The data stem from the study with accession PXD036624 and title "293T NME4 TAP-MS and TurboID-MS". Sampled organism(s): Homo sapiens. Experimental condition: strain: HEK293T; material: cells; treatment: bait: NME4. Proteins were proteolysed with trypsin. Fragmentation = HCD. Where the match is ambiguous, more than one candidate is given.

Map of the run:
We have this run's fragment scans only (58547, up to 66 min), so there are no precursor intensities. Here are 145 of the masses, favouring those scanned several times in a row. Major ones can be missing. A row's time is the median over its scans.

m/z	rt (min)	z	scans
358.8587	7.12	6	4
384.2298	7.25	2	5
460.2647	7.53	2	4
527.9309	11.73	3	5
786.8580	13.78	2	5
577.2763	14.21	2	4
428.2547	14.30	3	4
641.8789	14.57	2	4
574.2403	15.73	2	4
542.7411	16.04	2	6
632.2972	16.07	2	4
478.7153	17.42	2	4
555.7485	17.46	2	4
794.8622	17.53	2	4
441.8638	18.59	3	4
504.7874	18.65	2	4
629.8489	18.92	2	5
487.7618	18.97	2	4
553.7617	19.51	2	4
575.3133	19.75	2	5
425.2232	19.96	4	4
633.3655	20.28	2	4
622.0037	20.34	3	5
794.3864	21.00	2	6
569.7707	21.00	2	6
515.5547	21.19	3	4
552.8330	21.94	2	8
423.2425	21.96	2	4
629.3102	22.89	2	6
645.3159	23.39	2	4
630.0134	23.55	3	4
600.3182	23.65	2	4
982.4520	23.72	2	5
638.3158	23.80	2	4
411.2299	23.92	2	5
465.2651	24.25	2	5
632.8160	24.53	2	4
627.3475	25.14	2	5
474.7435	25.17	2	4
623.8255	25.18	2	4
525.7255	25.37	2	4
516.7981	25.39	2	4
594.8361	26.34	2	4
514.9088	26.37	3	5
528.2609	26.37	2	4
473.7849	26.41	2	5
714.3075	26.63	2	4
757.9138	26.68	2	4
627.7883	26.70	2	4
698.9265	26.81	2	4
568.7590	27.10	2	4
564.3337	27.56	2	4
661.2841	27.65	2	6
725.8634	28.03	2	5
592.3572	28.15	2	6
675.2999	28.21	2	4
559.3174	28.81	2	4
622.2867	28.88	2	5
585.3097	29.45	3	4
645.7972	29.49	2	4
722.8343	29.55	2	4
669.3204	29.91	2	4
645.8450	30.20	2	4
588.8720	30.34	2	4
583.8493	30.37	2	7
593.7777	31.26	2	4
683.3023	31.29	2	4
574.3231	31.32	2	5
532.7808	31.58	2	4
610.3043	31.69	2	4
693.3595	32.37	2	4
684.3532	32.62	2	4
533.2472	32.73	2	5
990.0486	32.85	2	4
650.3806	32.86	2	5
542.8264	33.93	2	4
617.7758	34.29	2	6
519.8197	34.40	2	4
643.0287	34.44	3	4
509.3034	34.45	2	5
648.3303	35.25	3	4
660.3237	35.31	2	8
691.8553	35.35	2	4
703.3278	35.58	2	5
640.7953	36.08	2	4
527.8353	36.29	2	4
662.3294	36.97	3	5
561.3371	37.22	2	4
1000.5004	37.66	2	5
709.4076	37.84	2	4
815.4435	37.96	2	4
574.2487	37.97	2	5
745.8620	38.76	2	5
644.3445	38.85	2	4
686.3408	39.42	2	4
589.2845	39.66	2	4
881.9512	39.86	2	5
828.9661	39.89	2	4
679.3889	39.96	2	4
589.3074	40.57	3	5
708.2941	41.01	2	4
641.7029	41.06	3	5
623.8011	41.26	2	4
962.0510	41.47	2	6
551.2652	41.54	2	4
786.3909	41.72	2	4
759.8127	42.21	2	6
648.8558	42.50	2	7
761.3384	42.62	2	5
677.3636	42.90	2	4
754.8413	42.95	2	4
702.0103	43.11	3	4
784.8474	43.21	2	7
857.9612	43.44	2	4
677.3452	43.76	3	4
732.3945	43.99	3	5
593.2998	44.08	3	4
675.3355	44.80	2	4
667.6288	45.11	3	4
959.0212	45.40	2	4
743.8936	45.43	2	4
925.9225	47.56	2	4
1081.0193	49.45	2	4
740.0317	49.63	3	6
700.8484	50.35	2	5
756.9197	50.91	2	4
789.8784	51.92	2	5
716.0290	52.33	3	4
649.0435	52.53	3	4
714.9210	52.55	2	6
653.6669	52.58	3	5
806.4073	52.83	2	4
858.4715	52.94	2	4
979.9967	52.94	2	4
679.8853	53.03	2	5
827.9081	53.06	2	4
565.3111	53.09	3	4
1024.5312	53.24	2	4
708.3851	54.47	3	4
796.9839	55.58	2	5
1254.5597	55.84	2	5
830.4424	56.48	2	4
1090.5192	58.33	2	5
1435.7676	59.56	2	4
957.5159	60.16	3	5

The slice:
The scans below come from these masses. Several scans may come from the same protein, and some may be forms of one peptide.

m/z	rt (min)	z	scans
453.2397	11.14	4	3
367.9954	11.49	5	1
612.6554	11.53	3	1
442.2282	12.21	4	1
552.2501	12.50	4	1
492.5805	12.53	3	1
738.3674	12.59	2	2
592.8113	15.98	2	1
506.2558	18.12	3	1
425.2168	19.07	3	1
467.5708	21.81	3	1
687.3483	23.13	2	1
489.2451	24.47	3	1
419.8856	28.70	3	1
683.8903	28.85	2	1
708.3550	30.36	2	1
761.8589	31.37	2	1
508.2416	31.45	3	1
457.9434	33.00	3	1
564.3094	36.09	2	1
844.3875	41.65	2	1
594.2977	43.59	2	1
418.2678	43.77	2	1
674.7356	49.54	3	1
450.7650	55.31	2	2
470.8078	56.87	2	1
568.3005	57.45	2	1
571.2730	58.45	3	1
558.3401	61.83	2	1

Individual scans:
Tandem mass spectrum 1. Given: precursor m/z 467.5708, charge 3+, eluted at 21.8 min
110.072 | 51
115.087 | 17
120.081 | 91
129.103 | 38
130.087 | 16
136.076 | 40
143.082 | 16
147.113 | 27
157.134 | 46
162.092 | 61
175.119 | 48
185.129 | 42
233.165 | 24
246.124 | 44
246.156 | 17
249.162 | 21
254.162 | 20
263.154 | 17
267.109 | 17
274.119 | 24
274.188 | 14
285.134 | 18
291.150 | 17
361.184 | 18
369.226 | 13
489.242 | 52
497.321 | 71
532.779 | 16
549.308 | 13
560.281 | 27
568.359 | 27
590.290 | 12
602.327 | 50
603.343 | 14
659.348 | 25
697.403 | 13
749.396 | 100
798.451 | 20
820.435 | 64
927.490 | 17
What each peak is:
y1 +K: 147.113
y4 +PRP: 497.321
y4^2: 249.162
y5 +A: 568.359
y6 +E: 697.403
y7 +T: 798.451
y8 +E: 927.490
y9^2 +H: 532.779
y1-18: 129.103
y1-17: 130.087
a1: 162.092
immonium H: 110.072
immonium F: 120.081
Peptide: [Acetyl]-FFHETEAPRPK
Match confidence: fair
Alternative assignments: none close
From: NADH dehydrogenase [ubiquinone] 1 alpha subcomplex subunit 6 (NDUFA6, P56556), if the peptide is right

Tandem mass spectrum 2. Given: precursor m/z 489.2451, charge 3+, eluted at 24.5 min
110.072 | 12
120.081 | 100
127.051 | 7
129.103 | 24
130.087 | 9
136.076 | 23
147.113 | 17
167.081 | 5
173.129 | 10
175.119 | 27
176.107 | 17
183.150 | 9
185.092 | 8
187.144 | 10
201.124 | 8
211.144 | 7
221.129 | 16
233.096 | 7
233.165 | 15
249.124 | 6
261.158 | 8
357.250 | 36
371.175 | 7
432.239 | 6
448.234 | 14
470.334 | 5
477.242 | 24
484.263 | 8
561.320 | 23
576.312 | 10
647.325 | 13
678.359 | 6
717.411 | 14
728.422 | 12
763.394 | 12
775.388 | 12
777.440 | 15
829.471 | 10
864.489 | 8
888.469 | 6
What each peak is:
y1 +K: 147.113
y6: 647.325
y7 +Q: 775.388
y8 +I: 888.469
y1-18: 129.103
y1-17: 130.087
a2: 201.124
immonium F: 120.081
Peptide: EVSDFIQDSGQIK
Match confidence: good
Alternative assignments: none close
From: Sperm-associated antigen 7 (SPAG7, O75391)
Likely interfering peptide: FTEEIPLK (2+), giving b2 249.124, y3 357.250, y4 470.334, y6 728.422, y7 829.471

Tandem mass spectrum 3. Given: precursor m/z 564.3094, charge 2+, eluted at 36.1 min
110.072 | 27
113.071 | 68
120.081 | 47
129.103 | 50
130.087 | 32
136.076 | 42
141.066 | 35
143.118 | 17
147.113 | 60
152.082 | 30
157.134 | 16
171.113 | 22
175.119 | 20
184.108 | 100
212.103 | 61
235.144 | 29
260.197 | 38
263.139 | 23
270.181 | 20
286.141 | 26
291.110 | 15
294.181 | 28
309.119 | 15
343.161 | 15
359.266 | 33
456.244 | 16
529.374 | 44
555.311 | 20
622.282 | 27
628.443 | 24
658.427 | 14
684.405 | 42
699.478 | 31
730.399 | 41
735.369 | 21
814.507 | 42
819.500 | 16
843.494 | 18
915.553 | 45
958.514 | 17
What each peak is:
y1 +K: 147.113
y2 +F: 294.181
y7: 819.500
b2 +[Acetyl]-HE: 309.119
b5 +LAE: 622.282
b6 +I: 735.369
y1-18: 129.103
y1-17: 130.087
b2-18: 291.110
a1: 152.082
immonium H: 110.072
immonium F: 120.081
Peptide: [Acetyl]-HELAEIVFK
Match confidence: fair
Alternative assignments: none close
From: Small ribosomal subunit protein uS17m (MRPS17, Q9Y2R5), if the peptide is right

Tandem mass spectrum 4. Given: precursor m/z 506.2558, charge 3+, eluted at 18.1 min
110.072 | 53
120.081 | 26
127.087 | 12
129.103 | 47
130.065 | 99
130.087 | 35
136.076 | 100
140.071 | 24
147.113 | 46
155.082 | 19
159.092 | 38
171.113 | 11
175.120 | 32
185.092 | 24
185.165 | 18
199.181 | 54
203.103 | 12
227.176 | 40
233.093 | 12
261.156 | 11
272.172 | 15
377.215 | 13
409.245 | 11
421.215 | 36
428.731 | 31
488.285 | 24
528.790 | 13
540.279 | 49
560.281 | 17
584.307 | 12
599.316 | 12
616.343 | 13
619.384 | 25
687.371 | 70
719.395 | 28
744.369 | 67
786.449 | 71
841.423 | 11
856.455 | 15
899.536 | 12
What each peak is:
y1 +K: 147.113
y7: 719.395
y8 +H: 856.455
y8^2: 428.731
y10^2 +SL: 528.790
y1-18: 129.103
y1-17: 130.087
y11-18^2: 584.307
a2: 203.103
immonium H: 110.072
Peptide: ETTESLHGDISSLK
Match confidence: good
Alternative assignments: none close
From: Nuclear pore complex protein Nup214 (NUP214, P35658)
Likely interfering peptide: ILVAQGGLGGK (2+), giving b2 227.176, y3 261.156, y6 488.285, y7 616.343, y9 786.449, y10 899.536

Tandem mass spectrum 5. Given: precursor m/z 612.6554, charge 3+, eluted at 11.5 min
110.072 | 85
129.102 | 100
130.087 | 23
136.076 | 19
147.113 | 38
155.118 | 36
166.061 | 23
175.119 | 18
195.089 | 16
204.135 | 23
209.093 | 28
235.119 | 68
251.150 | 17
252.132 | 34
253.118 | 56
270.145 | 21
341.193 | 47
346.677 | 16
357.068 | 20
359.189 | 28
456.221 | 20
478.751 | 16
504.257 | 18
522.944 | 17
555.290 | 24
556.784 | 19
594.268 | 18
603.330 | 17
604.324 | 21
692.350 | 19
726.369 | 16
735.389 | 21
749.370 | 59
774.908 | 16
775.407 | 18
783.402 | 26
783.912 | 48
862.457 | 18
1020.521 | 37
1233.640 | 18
What each peak is:
y1 +K: 147.113
y2 +G: 204.135
y3 +H: 341.193
y4 +D: 456.221
y5 +V: 555.290
y6 +H: 692.350
y6^2: 346.677
y7 +G: 749.370
y8 +I: 862.457
y10 +GT: 1020.521
y12 +NV: 1233.640
y14^2 +HV: 735.389
y15^2 +P: 783.912
y15^3: 522.944
b2 +[Delta:H(2)C(2)]-DK: 270.145
b4 +PH: 504.257
b5 +V: 603.330
b6^2 +N: 359.189
y1-18: 129.102
y1-17: 130.087
y15-18^2: 774.908
y15-17^2: 775.407
b2-18: 252.132
b2-17: 253.118
b9-18^2: 478.751
int(GH): 195.089
int(PH): 235.119
int(PHVNVG): 604.324
immonium H: 110.072
Peptide: [Delta:H(2)C(2)]-DKPHVNVGTIGHVDHGK
Match confidence: good
Alternative assignments: none close
From: Elongation factor Tu, mitochondrial (TUFM, P49411)

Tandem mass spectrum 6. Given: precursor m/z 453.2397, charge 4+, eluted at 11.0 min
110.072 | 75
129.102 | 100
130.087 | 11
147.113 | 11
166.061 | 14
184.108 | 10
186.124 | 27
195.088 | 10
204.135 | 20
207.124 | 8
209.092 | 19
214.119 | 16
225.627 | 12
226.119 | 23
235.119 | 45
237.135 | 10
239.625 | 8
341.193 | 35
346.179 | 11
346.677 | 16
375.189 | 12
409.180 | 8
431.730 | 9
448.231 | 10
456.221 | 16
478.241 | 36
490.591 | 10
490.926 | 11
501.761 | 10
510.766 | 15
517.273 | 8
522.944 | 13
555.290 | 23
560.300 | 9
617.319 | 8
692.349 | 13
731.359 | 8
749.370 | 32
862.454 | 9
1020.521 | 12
Compared with scan 5, this peptide measures about 26.01 Da lighter. Recurring here: that scan's y4, y5, y6, y6^2, y7, y8, y10 and y15^3. Shifted by that mass, divided by the ion's charge: scan 5's b4 to 478.241, b6^2 to 346.179.
What each peak is:
y1 +K: 147.113
y2 +G: 204.135
y3 +H: 341.193
y4 +D: 456.221
y5 +V: 555.290
y6 +H: 692.349
y6^2: 346.677
y7 +G: 749.370
y7^2: 375.189
y8 +I: 862.454
y8^2: 431.730
y10 +GT: 1020.521
y10^2: 510.766
y11^2 +V: 560.300
y12^2 +N: 617.319
y15^3 +PHV: 522.944
b4: 478.241
b4^2: 239.625
b6^2 +VN: 346.179
b14^3: 490.591
y1-18: 129.102
y1-17: 130.087
y2-18: 186.124
y7-18: 731.359
y10-18^2: 501.761
b2-18: 226.119
int(GH): 195.088
int(PH-28): 207.124
int(VN): 214.119
int(PH): 235.119
int(HV): 237.135
int(PHVN): 448.231
immonium H: 110.072
b14^3 iso1: 490.926
Peptide: DKPHVNVGTIGHVDHGK
Match confidence: firm
Alternative assignments: none close
From: Elongation factor Tu, mitochondrial (TUFM, P49411)

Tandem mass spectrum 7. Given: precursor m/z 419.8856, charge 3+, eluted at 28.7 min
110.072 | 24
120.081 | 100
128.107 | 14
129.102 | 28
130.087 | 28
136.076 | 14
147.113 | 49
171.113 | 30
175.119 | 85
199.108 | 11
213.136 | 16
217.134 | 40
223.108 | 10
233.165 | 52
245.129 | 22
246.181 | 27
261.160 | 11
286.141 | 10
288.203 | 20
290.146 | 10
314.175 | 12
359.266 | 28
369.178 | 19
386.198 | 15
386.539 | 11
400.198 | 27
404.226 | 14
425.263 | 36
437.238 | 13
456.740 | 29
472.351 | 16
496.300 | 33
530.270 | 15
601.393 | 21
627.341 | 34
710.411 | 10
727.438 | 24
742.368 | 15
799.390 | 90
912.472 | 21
What each peak is:
y1 +R: 175.119
y2 +I: 288.203
y3 +H: 425.263
y3^2: 213.136
y4 +A: 496.300
y5 +M: 627.341
y5^2: 314.175
y6 +D: 742.368
y7 +G: 799.390
y7^2: 400.198
y8 +L: 912.472
y8^2: 456.740
y9^2 +F: 530.270
b2 +TP: 199.108
a2: 171.113
int(PF-28): 217.134
int(FL-28): 233.165
int(PF): 245.129
int(FL): 261.160
int(LGD): 286.141
immonium H: 110.072
immonium F: 120.081
Peptide: TPFLGDMAHIR
Match confidence: firm
Alternative assignments: none close
From: Isoform 2 of 5'-nucleotidase domain-containing protein 2 (NT5DC2, Q9H857-2) (or a close relative)

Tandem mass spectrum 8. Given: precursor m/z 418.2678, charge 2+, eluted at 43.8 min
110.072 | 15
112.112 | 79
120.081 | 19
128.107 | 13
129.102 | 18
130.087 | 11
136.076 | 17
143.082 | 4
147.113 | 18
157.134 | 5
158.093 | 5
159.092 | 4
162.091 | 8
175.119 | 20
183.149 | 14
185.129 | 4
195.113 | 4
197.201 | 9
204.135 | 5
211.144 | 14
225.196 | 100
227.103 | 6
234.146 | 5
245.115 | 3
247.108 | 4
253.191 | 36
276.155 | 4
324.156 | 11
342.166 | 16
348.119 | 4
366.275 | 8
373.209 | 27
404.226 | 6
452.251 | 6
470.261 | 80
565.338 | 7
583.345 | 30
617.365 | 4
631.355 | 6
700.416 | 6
What each peak is:
y1 +K: 147.113
y2 +E: 276.155
y3 +P: 373.209
y4 +P: 470.261
y5 +L: 583.345
b2 +[Delta:H(2)C(2)]-II: 253.191
b3 +L: 366.275
y1-18: 129.102
y1-17: 130.087
y4-18: 452.251
y5-18: 565.338
a1: 112.112
a2: 225.196
int(LP-28): 183.149
int(PP): 195.113
int(LP): 211.144
int(PE): 227.103
int(PPE): 324.156
Peptide: [Delta:H(2)C(2)]-IILPPEK
Match confidence: good
Alternative assignments: none close
From: Elongation factor Tu, mitochondrial (TUFM, P49411)

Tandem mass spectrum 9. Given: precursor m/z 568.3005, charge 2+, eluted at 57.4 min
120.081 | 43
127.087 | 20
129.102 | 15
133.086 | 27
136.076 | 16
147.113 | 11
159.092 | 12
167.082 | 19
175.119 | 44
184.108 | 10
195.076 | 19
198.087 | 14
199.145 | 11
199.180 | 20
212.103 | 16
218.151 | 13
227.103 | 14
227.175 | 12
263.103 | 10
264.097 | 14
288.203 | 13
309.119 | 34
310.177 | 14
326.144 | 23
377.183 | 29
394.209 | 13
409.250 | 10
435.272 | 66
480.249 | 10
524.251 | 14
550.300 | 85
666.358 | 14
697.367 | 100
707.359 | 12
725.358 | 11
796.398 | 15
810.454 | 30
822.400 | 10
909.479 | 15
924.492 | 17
What each peak is:
y1 +R: 175.119
y2 +L: 288.203
y3 +F: 435.272
y4 +D: 550.300
y5 +F: 697.367
y6 +L: 810.454
y7 +N: 924.492
b2 +[Delta:H(2)C(2)]-QG: 212.103
b3 +N: 326.144
b2-17: 195.076
b3-17: 309.119
a1: 127.087
a2: 184.108
int(FD): 263.103
immonium F: 120.081
Peptide: [Delta:H(2)C(2)]-QGNLFDFLR
Match confidence: good
Alternative assignments: none close
From: Isoform 2 of 5'-nucleotidase domain-containing protein 2 (NT5DC2, Q9H857-2) (or a close relative)

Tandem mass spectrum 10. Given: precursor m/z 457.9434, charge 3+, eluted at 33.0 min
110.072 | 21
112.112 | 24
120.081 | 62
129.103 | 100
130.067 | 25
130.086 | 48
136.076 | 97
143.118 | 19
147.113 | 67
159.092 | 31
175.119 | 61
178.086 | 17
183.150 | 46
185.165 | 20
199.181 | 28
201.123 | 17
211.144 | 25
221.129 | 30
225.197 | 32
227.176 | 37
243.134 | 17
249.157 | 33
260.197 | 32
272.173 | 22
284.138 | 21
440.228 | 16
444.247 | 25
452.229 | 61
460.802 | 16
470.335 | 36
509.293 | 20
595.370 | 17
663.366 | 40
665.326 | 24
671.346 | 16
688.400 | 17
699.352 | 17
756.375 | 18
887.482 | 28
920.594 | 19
What each peak is:
y1 +K: 147.113
y2 +L: 260.197
y4 +PI: 470.335
y8: 920.594
y8^2: 460.802
b4: 452.229
y1-18: 129.103
y1-17: 130.086
immonium W: 159.092
Peptide: PPWAPPKQPILK
Match confidence: good
Alternative assignments: none close
From: Large ribosomal subunit protein mL45 (MRPL45, Q9BRJ2)

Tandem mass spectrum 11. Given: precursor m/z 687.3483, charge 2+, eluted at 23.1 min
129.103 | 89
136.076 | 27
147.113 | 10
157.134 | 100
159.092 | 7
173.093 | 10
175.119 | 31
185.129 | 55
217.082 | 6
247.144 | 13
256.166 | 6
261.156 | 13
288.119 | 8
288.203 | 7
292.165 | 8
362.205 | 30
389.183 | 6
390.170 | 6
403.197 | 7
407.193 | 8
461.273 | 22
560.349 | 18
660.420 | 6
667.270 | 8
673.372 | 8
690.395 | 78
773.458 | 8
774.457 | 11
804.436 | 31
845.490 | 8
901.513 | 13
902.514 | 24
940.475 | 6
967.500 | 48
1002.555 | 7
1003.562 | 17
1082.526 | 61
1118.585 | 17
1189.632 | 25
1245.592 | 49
What each peak is:
y1 +R: 175.119
y2 +I: 288.203
y6: 690.395
y7 +N: 804.436
y8 +Y: 967.500
y9 +D: 1082.526
y10 +Y: 1245.592
b2 +KY: 292.165
b3 +D: 407.193
y6-17: 673.372
b3-18: 389.183
b3-17: 390.170
b5-17: 667.270
int(PSFA): 403.197
immonium Y: 136.076
Peptide: KYDYNPSFAIR
Match confidence: firm
Alternative assignments: none close
From: Isoform 2 of 5'-nucleotidase domain-containing protein 2 (NT5DC2, Q9H857-2) (or a close relative)
Likely interfering peptide: AIADTGANVVVTGGK (2+), giving y1 147.113, b2 185.129, b3 256.166, y3 261.156, y4 362.205, y5 461.273, y10 901.513, y11 1002.555

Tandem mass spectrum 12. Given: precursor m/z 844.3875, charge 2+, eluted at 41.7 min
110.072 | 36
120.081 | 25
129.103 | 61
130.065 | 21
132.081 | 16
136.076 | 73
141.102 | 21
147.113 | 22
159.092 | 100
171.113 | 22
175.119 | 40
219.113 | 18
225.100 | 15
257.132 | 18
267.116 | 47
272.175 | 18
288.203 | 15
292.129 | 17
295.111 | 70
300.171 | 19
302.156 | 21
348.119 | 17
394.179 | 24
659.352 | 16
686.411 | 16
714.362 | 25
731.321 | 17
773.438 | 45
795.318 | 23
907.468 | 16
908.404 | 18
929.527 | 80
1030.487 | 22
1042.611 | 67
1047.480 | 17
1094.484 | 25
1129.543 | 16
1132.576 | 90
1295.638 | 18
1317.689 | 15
What each peak is:
y1 +K: 147.113
y6: 795.318
y7 +I: 908.404
y8 +W: 1094.484
b2 +GL: 171.113
b3 +M: 302.156
y1-18: 129.103
y6-64: 731.321
y8-64: 1030.487
immonium Y: 136.076
immonium W: 159.092
Peptide: GLMYQWIEQDM[Oxidation]EK picked at isotope +1
Match confidence: fair
Alternative assignments: none close
From: Isoform 2 of 5'-nucleotidase domain-containing protein 2 (NT5DC2, Q9H857-2) (or a close relative), if the peptide is right

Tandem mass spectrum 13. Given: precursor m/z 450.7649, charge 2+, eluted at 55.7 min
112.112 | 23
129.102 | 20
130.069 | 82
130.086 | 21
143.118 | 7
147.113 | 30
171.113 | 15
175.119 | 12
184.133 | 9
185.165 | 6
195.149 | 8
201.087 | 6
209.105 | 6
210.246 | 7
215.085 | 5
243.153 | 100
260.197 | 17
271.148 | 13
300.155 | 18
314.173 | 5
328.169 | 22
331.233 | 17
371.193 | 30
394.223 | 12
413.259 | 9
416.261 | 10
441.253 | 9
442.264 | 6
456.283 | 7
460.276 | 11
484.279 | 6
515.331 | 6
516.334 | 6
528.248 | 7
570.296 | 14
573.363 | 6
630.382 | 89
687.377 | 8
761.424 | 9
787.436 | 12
What each peak is:
y1 +K: 147.113
y2 +L: 260.197
y3 +A: 331.233
y7: 787.436
y7^2: 394.223
b5: 570.296
y1-18: 129.102
y1-17: 130.086
Peptide: LMIDPALK
Match confidence: good
Alternative assignments: none close
From: Histone-lysine N-methyltransferase SETD1B (SETD1B, Q9UPS6)

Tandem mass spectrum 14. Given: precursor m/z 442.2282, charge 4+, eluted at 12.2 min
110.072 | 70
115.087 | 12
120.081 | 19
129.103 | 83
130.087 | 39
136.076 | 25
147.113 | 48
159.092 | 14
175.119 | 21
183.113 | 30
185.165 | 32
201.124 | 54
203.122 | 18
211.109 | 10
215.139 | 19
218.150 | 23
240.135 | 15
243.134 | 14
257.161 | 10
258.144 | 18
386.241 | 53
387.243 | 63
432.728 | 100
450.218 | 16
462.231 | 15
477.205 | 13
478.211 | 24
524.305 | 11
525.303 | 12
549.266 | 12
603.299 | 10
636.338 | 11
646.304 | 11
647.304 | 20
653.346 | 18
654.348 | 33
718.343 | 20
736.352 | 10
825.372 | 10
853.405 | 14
What each peak is:
y1 +K: 147.113
y1-18: 129.103
y1-17: 130.087
y2-18: 257.161
y2-17: 258.144
b7-17: 825.372
a2: 185.165
immonium H: 110.072
immonium Y: 136.076
Peptide: VLEENQEHYHIVQK
Match confidence: tentative
Alternative assignments: none close
From: Nuclear pore complex protein Nup107 (NUP107, P57740), if the peptide is right

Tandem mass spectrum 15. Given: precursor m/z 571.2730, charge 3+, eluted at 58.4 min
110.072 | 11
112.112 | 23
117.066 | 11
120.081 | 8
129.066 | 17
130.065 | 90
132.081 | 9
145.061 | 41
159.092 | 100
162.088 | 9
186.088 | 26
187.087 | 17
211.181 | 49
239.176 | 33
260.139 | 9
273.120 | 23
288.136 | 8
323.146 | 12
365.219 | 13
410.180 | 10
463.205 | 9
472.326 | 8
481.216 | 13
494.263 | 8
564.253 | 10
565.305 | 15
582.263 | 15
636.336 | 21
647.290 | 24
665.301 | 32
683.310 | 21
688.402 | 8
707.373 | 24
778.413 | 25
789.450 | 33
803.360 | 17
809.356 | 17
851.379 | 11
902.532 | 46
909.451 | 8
What each peak is: nothing assigned
Peptide: unassigned

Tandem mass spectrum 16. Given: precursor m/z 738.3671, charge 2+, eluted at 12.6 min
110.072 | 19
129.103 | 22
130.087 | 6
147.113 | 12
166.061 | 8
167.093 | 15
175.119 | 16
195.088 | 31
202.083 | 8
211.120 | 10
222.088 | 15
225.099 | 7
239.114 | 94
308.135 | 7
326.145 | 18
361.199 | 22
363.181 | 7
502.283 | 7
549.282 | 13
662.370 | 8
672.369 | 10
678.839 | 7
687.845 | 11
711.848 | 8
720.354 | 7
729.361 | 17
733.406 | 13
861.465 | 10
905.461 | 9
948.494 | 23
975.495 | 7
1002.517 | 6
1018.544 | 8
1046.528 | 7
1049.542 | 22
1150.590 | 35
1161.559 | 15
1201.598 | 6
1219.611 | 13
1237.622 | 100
What each peak is:
y1 +R: 175.119
y3 +GM: 363.181
y5 +SV: 549.282
y6 +I: 662.370
y7 +A: 733.406
y8 +Q: 861.465
y9 +S: 948.494
y10 +T: 1049.542
y11 +T: 1150.590
y12 +S: 1237.622
y13^2 +H: 687.845
b2 +TH: 239.114
b3 +S: 326.145
y12-18: 1219.611
y13-18^2: 678.839
b3-18: 308.135
a2: 211.120
precursor-18^2: 729.361
int(HS): 225.099
immonium H: 110.072
Peptide: THSTTSQAISVGMR
Match confidence: firm
Alternative assignments: none close
From: Zinc phosphodiesterase ELAC protein 2 (ELAC2, Q9BQ52)

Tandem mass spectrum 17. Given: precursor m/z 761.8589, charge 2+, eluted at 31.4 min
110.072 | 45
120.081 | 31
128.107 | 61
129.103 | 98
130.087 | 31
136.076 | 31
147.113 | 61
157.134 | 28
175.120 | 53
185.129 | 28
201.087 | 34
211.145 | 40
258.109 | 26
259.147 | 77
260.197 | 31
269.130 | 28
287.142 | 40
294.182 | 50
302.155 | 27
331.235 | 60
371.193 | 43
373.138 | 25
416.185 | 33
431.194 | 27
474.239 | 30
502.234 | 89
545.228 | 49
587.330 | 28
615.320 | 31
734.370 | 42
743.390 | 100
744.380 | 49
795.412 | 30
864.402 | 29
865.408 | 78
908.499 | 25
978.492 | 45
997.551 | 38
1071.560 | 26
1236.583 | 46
What each peak is:
y1 +K: 147.113
y6: 734.370
y7 +M: 865.408
y8 +I: 978.492
y10 +EE: 1236.583
b2 +[Acetyl]-LM: 287.142
b3 +E: 416.185
b4 +E: 545.228
y1-18: 129.103
y1-17: 130.087
b2-18: 269.130
a1: 128.107
a2: 259.147
Peptide: [Acetyl]-LMEEIMSEKENK
Match confidence: tentative
Alternative assignments: none close
From: Probable ATP-dependent RNA helicase DDX5 (DDX5, P17844), if the peptide is right

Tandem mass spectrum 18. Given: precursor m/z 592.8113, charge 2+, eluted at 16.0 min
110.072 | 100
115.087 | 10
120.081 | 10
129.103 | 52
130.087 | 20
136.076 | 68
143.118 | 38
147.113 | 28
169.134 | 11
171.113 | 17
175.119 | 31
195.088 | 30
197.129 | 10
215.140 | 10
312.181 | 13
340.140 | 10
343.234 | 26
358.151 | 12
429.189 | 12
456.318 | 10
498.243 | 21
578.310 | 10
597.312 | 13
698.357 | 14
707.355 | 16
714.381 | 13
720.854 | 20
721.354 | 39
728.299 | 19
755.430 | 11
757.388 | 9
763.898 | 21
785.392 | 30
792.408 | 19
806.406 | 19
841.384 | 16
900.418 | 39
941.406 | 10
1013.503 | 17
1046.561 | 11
What each peak is:
y1 +K: 147.113
y3 +PV: 343.234
y4 +L: 456.318
y7 +PSD: 755.430
y10 +GYA: 1046.561
b2 +HG: 195.088
b3 +Y: 358.151
b4 +A: 429.189
b7 +PSD: 728.299
b8 +L: 841.384
y1-18: 129.103
y1-17: 130.087
b3-18: 340.140
int(PV-28): 169.134
int(PV): 197.129
immonium H: 110.072
immonium Y: 136.076
Peptide: HGYAPSDLPVK picked at isotope +1
Match confidence: good
Alternative assignments: none close

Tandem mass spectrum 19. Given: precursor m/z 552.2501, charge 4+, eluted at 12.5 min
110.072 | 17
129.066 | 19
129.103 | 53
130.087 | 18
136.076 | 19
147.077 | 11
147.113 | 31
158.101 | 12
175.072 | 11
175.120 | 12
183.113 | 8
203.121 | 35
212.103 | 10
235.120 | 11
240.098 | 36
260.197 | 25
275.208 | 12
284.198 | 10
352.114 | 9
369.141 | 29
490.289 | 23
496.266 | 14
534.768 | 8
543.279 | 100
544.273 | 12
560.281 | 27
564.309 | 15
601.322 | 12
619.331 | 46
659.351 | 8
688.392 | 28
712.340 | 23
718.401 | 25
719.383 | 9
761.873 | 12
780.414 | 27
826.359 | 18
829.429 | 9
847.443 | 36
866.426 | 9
What each peak is:
y1 +R: 175.120
y7: 780.414
y10^2 +PHL: 564.309
b2 +SS: 175.072
a2: 147.077
immonium H: 110.072
Peptide: SSDSESNENEPHLPHGVSQR
Match confidence: tentative
Alternative assignments: none close
From: Zinc phosphodiesterase ELAC protein 2 (ELAC2, Q9BQ52), if the peptide is right
Likely interfering peptide: QQEVETELK (2+), giving y1 147.113, y2 260.197, y4 490.289, y5 619.331, y6 718.401, y7 847.443

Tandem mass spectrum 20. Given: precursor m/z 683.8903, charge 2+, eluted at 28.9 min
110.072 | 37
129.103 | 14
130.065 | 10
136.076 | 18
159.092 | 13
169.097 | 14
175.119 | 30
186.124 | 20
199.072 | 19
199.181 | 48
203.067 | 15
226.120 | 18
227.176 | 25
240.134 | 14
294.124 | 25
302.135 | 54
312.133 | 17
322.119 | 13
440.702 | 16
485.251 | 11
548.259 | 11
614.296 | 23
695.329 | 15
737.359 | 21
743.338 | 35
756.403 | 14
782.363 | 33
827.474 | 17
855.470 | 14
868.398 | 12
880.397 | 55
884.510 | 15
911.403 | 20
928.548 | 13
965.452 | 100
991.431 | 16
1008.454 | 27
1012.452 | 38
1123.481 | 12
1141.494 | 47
What each peak is:
y8: 928.548
y1-18: 129.103
a2: 186.124
Peptide: NVPQVVNVQELK
Match confidence: tentative
Alternative assignments: none close
From: Nuclear pore complex protein Nup214 (NUP214, P35658), if the peptide is right
Likely interfering peptide: LLETESFQMNR (2+), giving y1 175.119, b2 227.176, y4 548.259, y5 695.329, y6 782.363, y7 911.403, y8 1012.452, y9 1141.494

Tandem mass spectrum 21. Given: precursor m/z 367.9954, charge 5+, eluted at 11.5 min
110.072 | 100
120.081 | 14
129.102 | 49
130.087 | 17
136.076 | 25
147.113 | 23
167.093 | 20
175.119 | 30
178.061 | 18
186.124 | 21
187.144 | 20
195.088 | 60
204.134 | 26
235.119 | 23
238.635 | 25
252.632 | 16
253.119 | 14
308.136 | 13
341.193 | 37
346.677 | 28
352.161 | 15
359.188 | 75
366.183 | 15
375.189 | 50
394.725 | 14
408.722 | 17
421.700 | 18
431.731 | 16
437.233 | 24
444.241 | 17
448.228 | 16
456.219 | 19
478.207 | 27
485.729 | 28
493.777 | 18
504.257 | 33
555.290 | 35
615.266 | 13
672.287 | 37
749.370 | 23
Same neutral mass as scan 5, at another charge and at about the same time. Shared peaks include that scan's b6^2, y1, y2, y3, y4, y5, y6^2 and y7.
What each peak is:
y1 +K: 147.113
y2 +G: 204.134
y3 +H: 341.193
y4 +D: 456.219
y5 +V: 555.290
y6^2 +H: 346.677
y7 +G: 749.370
y7^2: 375.189
y8^2 +I: 431.731
b4: 504.257
b4^2: 252.632
b6^2 +VN: 359.188
b7^2 +V: 408.722
b8^2 +G: 437.233
y1-18: 129.102
y1-17: 130.087
y2-18: 186.124
y7-18^2: 366.183
b2-17: 253.119
int(GH-28): 167.093
int(GH): 195.088
int(PH): 235.119
int(HVD): 352.161
int(PHVN): 448.228
immonium H: 110.072
Peptide: [Delta:H(2)C(2)]-DKPHVNVGTIGHVDHGK
Match confidence: good
Alternative assignments: none close
From: Elongation factor Tu, mitochondrial (TUFM, P49411)

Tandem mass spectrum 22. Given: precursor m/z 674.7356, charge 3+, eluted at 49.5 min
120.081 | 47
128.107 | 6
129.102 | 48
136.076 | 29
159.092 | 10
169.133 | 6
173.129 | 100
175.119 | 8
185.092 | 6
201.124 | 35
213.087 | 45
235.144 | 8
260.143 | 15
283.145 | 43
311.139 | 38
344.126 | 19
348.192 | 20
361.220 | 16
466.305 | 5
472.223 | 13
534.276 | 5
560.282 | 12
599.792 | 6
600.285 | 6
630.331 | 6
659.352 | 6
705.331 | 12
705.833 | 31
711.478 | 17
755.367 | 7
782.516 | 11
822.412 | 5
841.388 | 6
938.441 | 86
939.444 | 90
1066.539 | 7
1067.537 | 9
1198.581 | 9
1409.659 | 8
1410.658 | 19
What each peak is:
y7: 711.478
y8 +A: 782.516
b6: 630.331
y1-18: 129.102
Peptide: AKEMGLPVGTAAIAPIIAAVK picked at isotope +1
Match confidence: tentative
Alternative assignments: none close
From: Zinc phosphodiesterase ELAC protein 2 (ELAC2, Q9BQ52), if the peptide is right

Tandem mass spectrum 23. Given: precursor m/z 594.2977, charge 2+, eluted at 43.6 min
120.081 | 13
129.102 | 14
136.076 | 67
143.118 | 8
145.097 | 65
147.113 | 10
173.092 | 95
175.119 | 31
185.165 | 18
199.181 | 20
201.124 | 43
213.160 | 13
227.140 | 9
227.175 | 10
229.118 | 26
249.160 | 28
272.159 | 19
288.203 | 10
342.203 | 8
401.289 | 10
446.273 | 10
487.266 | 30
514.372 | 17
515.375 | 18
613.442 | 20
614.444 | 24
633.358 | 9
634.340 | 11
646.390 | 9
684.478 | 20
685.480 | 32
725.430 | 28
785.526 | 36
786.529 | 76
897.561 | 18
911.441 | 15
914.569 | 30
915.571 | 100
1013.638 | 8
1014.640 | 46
What each peak is:
y1 +K: 147.113
y4 +PWG: 487.266
y5 +F: 634.340
y7 +YN: 911.441
y1-18: 129.102
a2: 249.160
immonium F: 120.081
immonium Y: 136.076
Peptide: LYYNFPWGK
Match confidence: firm
Alternative assignments: none close
From: DNA polymerase subunit gamma-2 (POLG2, Q9UHN1)
Likely interfering peptide: TAVETAVLLLR (2+), giving b2 173.092, y1 175.119, b3 272.159, y2 288.203, y3 401.289, y4 514.372, y5 613.442, y6 684.478, y7 785.526, y8 914.569, y9 1013.638

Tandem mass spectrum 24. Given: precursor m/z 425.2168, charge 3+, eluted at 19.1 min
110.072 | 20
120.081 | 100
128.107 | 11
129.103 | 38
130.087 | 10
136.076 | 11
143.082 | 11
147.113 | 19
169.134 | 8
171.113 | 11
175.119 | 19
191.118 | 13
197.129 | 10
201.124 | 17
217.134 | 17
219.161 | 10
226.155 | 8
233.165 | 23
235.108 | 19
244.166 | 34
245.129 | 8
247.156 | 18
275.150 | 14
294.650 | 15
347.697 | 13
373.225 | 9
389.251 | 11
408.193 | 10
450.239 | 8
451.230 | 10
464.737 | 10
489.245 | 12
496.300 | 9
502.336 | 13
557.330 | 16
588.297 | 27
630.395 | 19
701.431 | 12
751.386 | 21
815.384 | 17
Compared with scan 7, this peptide measures about 15.99 Da heavier. The peaks in common include scan 7's y1 and y4. Shifted by that mass, divided by the ion's charge: that scan's y7 to 815.384, y7^2 to 408.193, y8^2 to 464.737.
What each peak is:
y1 +R: 175.119
y4 +AHI: 496.300
y7 +GDM[Oxidation]: 815.384
y7^2: 408.193
y8^2 +L: 464.737
y7-64: 751.386
a2: 171.113
immonium H: 110.072
immonium F: 120.081
Peptide: TPFLGDM[Oxidation]AHIR
Match confidence: good
Alternative assignments: none close
From: Isoform 2 of 5'-nucleotidase domain-containing protein 2 (NT5DC2, Q9H857-2) (or a close relative)

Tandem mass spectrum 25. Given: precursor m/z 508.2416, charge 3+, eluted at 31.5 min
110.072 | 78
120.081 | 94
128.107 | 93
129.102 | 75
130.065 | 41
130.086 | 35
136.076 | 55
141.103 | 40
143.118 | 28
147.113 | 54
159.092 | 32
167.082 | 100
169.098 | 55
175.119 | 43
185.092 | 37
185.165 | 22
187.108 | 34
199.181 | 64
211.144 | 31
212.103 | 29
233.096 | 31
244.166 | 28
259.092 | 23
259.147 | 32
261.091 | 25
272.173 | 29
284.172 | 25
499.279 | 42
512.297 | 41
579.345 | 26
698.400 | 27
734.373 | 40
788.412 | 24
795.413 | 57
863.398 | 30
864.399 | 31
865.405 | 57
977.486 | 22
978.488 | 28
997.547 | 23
What each peak is:
y1 +K: 147.113
y6: 734.373
y7 +M: 865.405
y8 +I: 978.488
y1-18: 129.102
y1-17: 130.086
a1: 128.107
a2: 259.147
Peptide: [Acetyl]-LMEEIMSEKENK
Match confidence: tentative
Alternative assignments: none close
From: Probable ATP-dependent RNA helicase DDX5 (DDX5, P17844), if the peptide is right

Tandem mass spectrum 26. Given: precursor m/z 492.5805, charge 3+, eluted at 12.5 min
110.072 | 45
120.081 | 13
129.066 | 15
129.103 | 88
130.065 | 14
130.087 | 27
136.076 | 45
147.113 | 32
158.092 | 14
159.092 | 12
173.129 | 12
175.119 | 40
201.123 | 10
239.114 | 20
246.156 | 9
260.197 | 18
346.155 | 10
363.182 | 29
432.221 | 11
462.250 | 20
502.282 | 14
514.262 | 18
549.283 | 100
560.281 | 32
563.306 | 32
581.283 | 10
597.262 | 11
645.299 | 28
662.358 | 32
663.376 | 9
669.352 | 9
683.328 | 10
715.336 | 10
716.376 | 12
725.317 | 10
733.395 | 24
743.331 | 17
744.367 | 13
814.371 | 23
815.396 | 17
Same neutral mass as scan 16, at another charge and at about the same time. The peaks in common include scan 16's b2, y1, y3 and y5.
What each peak is:
y1 +R: 175.119
y3 +GM: 363.182
y4 +V: 462.250
y5 +S: 549.283
b2 +TH: 239.114
b7: 743.331
b8 +A: 814.371
y1-17: 158.092
y3-17: 346.155
y7-17: 716.376
b6-18: 597.262
b7-18: 725.317
a7: 715.336
int(IS-28): 173.129
int(IS): 201.123
immonium H: 110.072
Peptide: THSTTSQAISVGMR
Match confidence: firm
Alternative assignments: none close
From: Zinc phosphodiesterase ELAC protein 2 (ELAC2, Q9BQ52)

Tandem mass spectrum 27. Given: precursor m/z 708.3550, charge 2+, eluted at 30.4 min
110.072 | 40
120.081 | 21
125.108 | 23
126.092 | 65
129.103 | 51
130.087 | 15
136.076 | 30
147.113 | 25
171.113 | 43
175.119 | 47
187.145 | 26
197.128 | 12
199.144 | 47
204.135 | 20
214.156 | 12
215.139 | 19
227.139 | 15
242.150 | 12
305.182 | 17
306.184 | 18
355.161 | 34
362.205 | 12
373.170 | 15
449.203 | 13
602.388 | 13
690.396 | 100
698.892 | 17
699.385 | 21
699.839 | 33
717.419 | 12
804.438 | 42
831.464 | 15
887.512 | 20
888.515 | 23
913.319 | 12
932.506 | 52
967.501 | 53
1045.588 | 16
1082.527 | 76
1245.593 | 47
Relative to scan 11, the neutral mass is about 42.01 Da heavier. The peaks in common include that scan's y1, y6, y7, y8, y9 and y10. Shifted by that mass: scan 11's b3 to 449.203.
What each peak is:
y1 +R: 175.119
y6: 690.396
y7 +N: 804.438
y8 +Y: 967.501
y9 +D: 1082.527
y10 +Y: 1245.593
b1 +[Acetyl]-K: 171.113
b3 +YD: 449.203
a2: 306.184
precursor-17^2: 699.839
immonium F: 120.081
immonium Y: 136.076
Peptide: [Acetyl]-KYDYNPSFAIR
Match confidence: good
Alternative assignments: none close
From: Isoform 2 of 5'-nucleotidase domain-containing protein 2 (NT5DC2, Q9H857-2) (or a close relative)

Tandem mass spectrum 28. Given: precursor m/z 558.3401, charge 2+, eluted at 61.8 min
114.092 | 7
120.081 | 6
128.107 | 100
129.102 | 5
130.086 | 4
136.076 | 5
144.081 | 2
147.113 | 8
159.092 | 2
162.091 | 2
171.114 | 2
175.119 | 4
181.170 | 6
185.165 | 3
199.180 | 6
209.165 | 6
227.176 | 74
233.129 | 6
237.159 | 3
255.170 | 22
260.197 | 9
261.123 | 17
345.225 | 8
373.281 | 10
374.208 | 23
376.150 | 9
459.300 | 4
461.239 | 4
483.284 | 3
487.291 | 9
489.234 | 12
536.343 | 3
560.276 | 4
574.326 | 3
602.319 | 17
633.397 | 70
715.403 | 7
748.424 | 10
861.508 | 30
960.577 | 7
What each peak is:
y1 +K: 147.113
y2 +L: 260.197
y3 +L: 373.281
y4 +Y: 536.343
y5 +P: 633.397
y6 +D: 748.424
y7 +L: 861.508
y8 +V: 960.577
b2 +[Acetyl]-LV: 255.170
b4 +LD: 483.284
y1-18: 129.102
y1-17: 130.086
b2-18: 237.159
a1: 128.107
a2: 227.176
int(PY-28): 233.129
int(PY): 261.123
int(PYL): 374.208
int(DPY): 376.150
int(PYLL): 487.291
int(LDPY): 489.234
immonium Y: 136.076
Peptide: [Acetyl]-LVLDPYLLK
Match confidence: good
Alternative assignments: none close
From: Small ribosomal subunit protein uS17m (MRPS17, Q9Y2R5)

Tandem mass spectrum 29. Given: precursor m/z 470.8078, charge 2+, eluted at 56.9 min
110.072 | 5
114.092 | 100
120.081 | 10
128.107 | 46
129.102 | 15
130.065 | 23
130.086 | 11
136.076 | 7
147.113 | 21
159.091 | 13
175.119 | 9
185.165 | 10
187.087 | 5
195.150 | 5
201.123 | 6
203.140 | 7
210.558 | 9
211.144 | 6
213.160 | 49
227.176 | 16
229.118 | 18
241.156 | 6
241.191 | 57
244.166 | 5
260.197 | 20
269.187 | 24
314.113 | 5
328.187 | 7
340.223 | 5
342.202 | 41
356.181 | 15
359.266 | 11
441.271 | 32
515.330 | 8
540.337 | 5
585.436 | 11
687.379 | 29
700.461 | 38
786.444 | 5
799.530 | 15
What each peak is:
y1 +K: 147.113
y2 +I: 260.197
y3 +V: 359.266
y5 +LL: 585.436
y6 +D: 700.461
y7 +V: 799.530
b2 +[Acetyl]-VV: 241.156
b3 +D: 356.181
y1-18: 129.102
y1-17: 130.086
a1: 114.092
a2: 213.160
a3: 328.187
int(DL-28): 201.123
int(LL): 227.176
int(DL): 229.118
int(DLL): 342.202
int(VDLL): 441.271
Peptide: [Acetyl]-VVDLLVIK
Match confidence: good
Alternative assignments: none close
From: NADH dehydrogenase [ubiquinone] 1 alpha subcomplex subunit 6 (NDUFA6, P56556)

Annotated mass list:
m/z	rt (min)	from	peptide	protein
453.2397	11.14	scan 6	DKPHVNVGTIGHVDHGK	TUFM
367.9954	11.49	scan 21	[Delta:H(2)C(2)]-DKPHVNVGTIGHVDHGK	TUFM
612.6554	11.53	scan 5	[Delta:H(2)C(2)]-DKPHVNVGTIGHVDHGK	TUFM
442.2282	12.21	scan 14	VLEENQEHYHIVQK (uncertain)	NUP107, if the peptide is right
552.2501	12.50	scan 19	SSDSESNENEPHLPHGVSQR (uncertain)	ELAC2, if the peptide is right
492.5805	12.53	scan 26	THSTTSQAISVGMR	ELAC2
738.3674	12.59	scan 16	THSTTSQAISVGMR	ELAC2
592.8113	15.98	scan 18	HGYAPSDLPVK picked at isotope +1	-
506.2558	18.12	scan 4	ETTESLHGDISSLK	NUP214
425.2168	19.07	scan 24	TPFLGDM[Oxidation]AHIR	NT5DC2 (or a close relative)
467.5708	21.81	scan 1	[Acetyl]-FFHETEAPRPK (uncertain)	NDUFA6, if the peptide is right
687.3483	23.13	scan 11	KYDYNPSFAIR	NT5DC2 (or a close relative)
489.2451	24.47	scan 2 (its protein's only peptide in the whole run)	EVSDFIQDSGQIK	SPAG7 (rests on one peptide)
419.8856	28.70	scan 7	TPFLGDMAHIR	NT5DC2 (or a close relative)
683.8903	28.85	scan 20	NVPQVVNVQELK (uncertain)	NUP214, if the peptide is right
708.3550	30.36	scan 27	[Acetyl]-KYDYNPSFAIR	NT5DC2 (or a close relative)
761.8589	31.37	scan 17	[Acetyl]-LMEEIMSEKENK (only a guess)	DDX5, if the peptide is right
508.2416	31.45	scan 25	[Acetyl]-LMEEIMSEKENK (only a guess)	DDX5, if the peptide is right
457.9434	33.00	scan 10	PPWAPPKQPILK	MRPL45
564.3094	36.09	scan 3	[Acetyl]-HELAEIVFK (uncertain)	MRPS17, if the peptide is right
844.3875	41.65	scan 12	GLMYQWIEQDM[Oxidation]EK picked at isotope +1 (uncertain)	NT5DC2 (or a close relative), if the peptide is right
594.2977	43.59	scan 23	LYYNFPWGK	POLG2
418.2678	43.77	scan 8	[Delta:H(2)C(2)]-IILPPEK	TUFM
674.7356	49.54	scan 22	AKEMGLPVGTAAIAPIIAAVK picked at isotope +1 (uncertain)	ELAC2, if the peptide is right
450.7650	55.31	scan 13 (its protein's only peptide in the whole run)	LMIDPALK	SETD1B (rests on one peptide)
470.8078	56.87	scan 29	[Acetyl]-VVDLLVIK	NDUFA6
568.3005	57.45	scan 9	[Delta:H(2)C(2)]-QGNLFDFLR	NT5DC2 (or a close relative)
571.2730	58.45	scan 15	no label	-
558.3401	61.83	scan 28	[Acetyl]-LVLDPYLLK	MRPS17

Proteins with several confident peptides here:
- Scans 5, 6, 8 and 21: 2 peptides of Elongation factor Tu, mitochondrial (TUFM, P49411). These scans cover residues 57-73 and 392-398 of its 455 residues.
- Scans 7, 9, 11, 24 and 27: 3 peptides of Isoform 2 of 5'-nucleotidase domain-containing protein 2 (NT5DC2, Q9H857-2). These scans cover residues 146-156, 373-381 and 547-557 of its 557 residues. Each could also come from a close relative. Scan 12 may belong here too.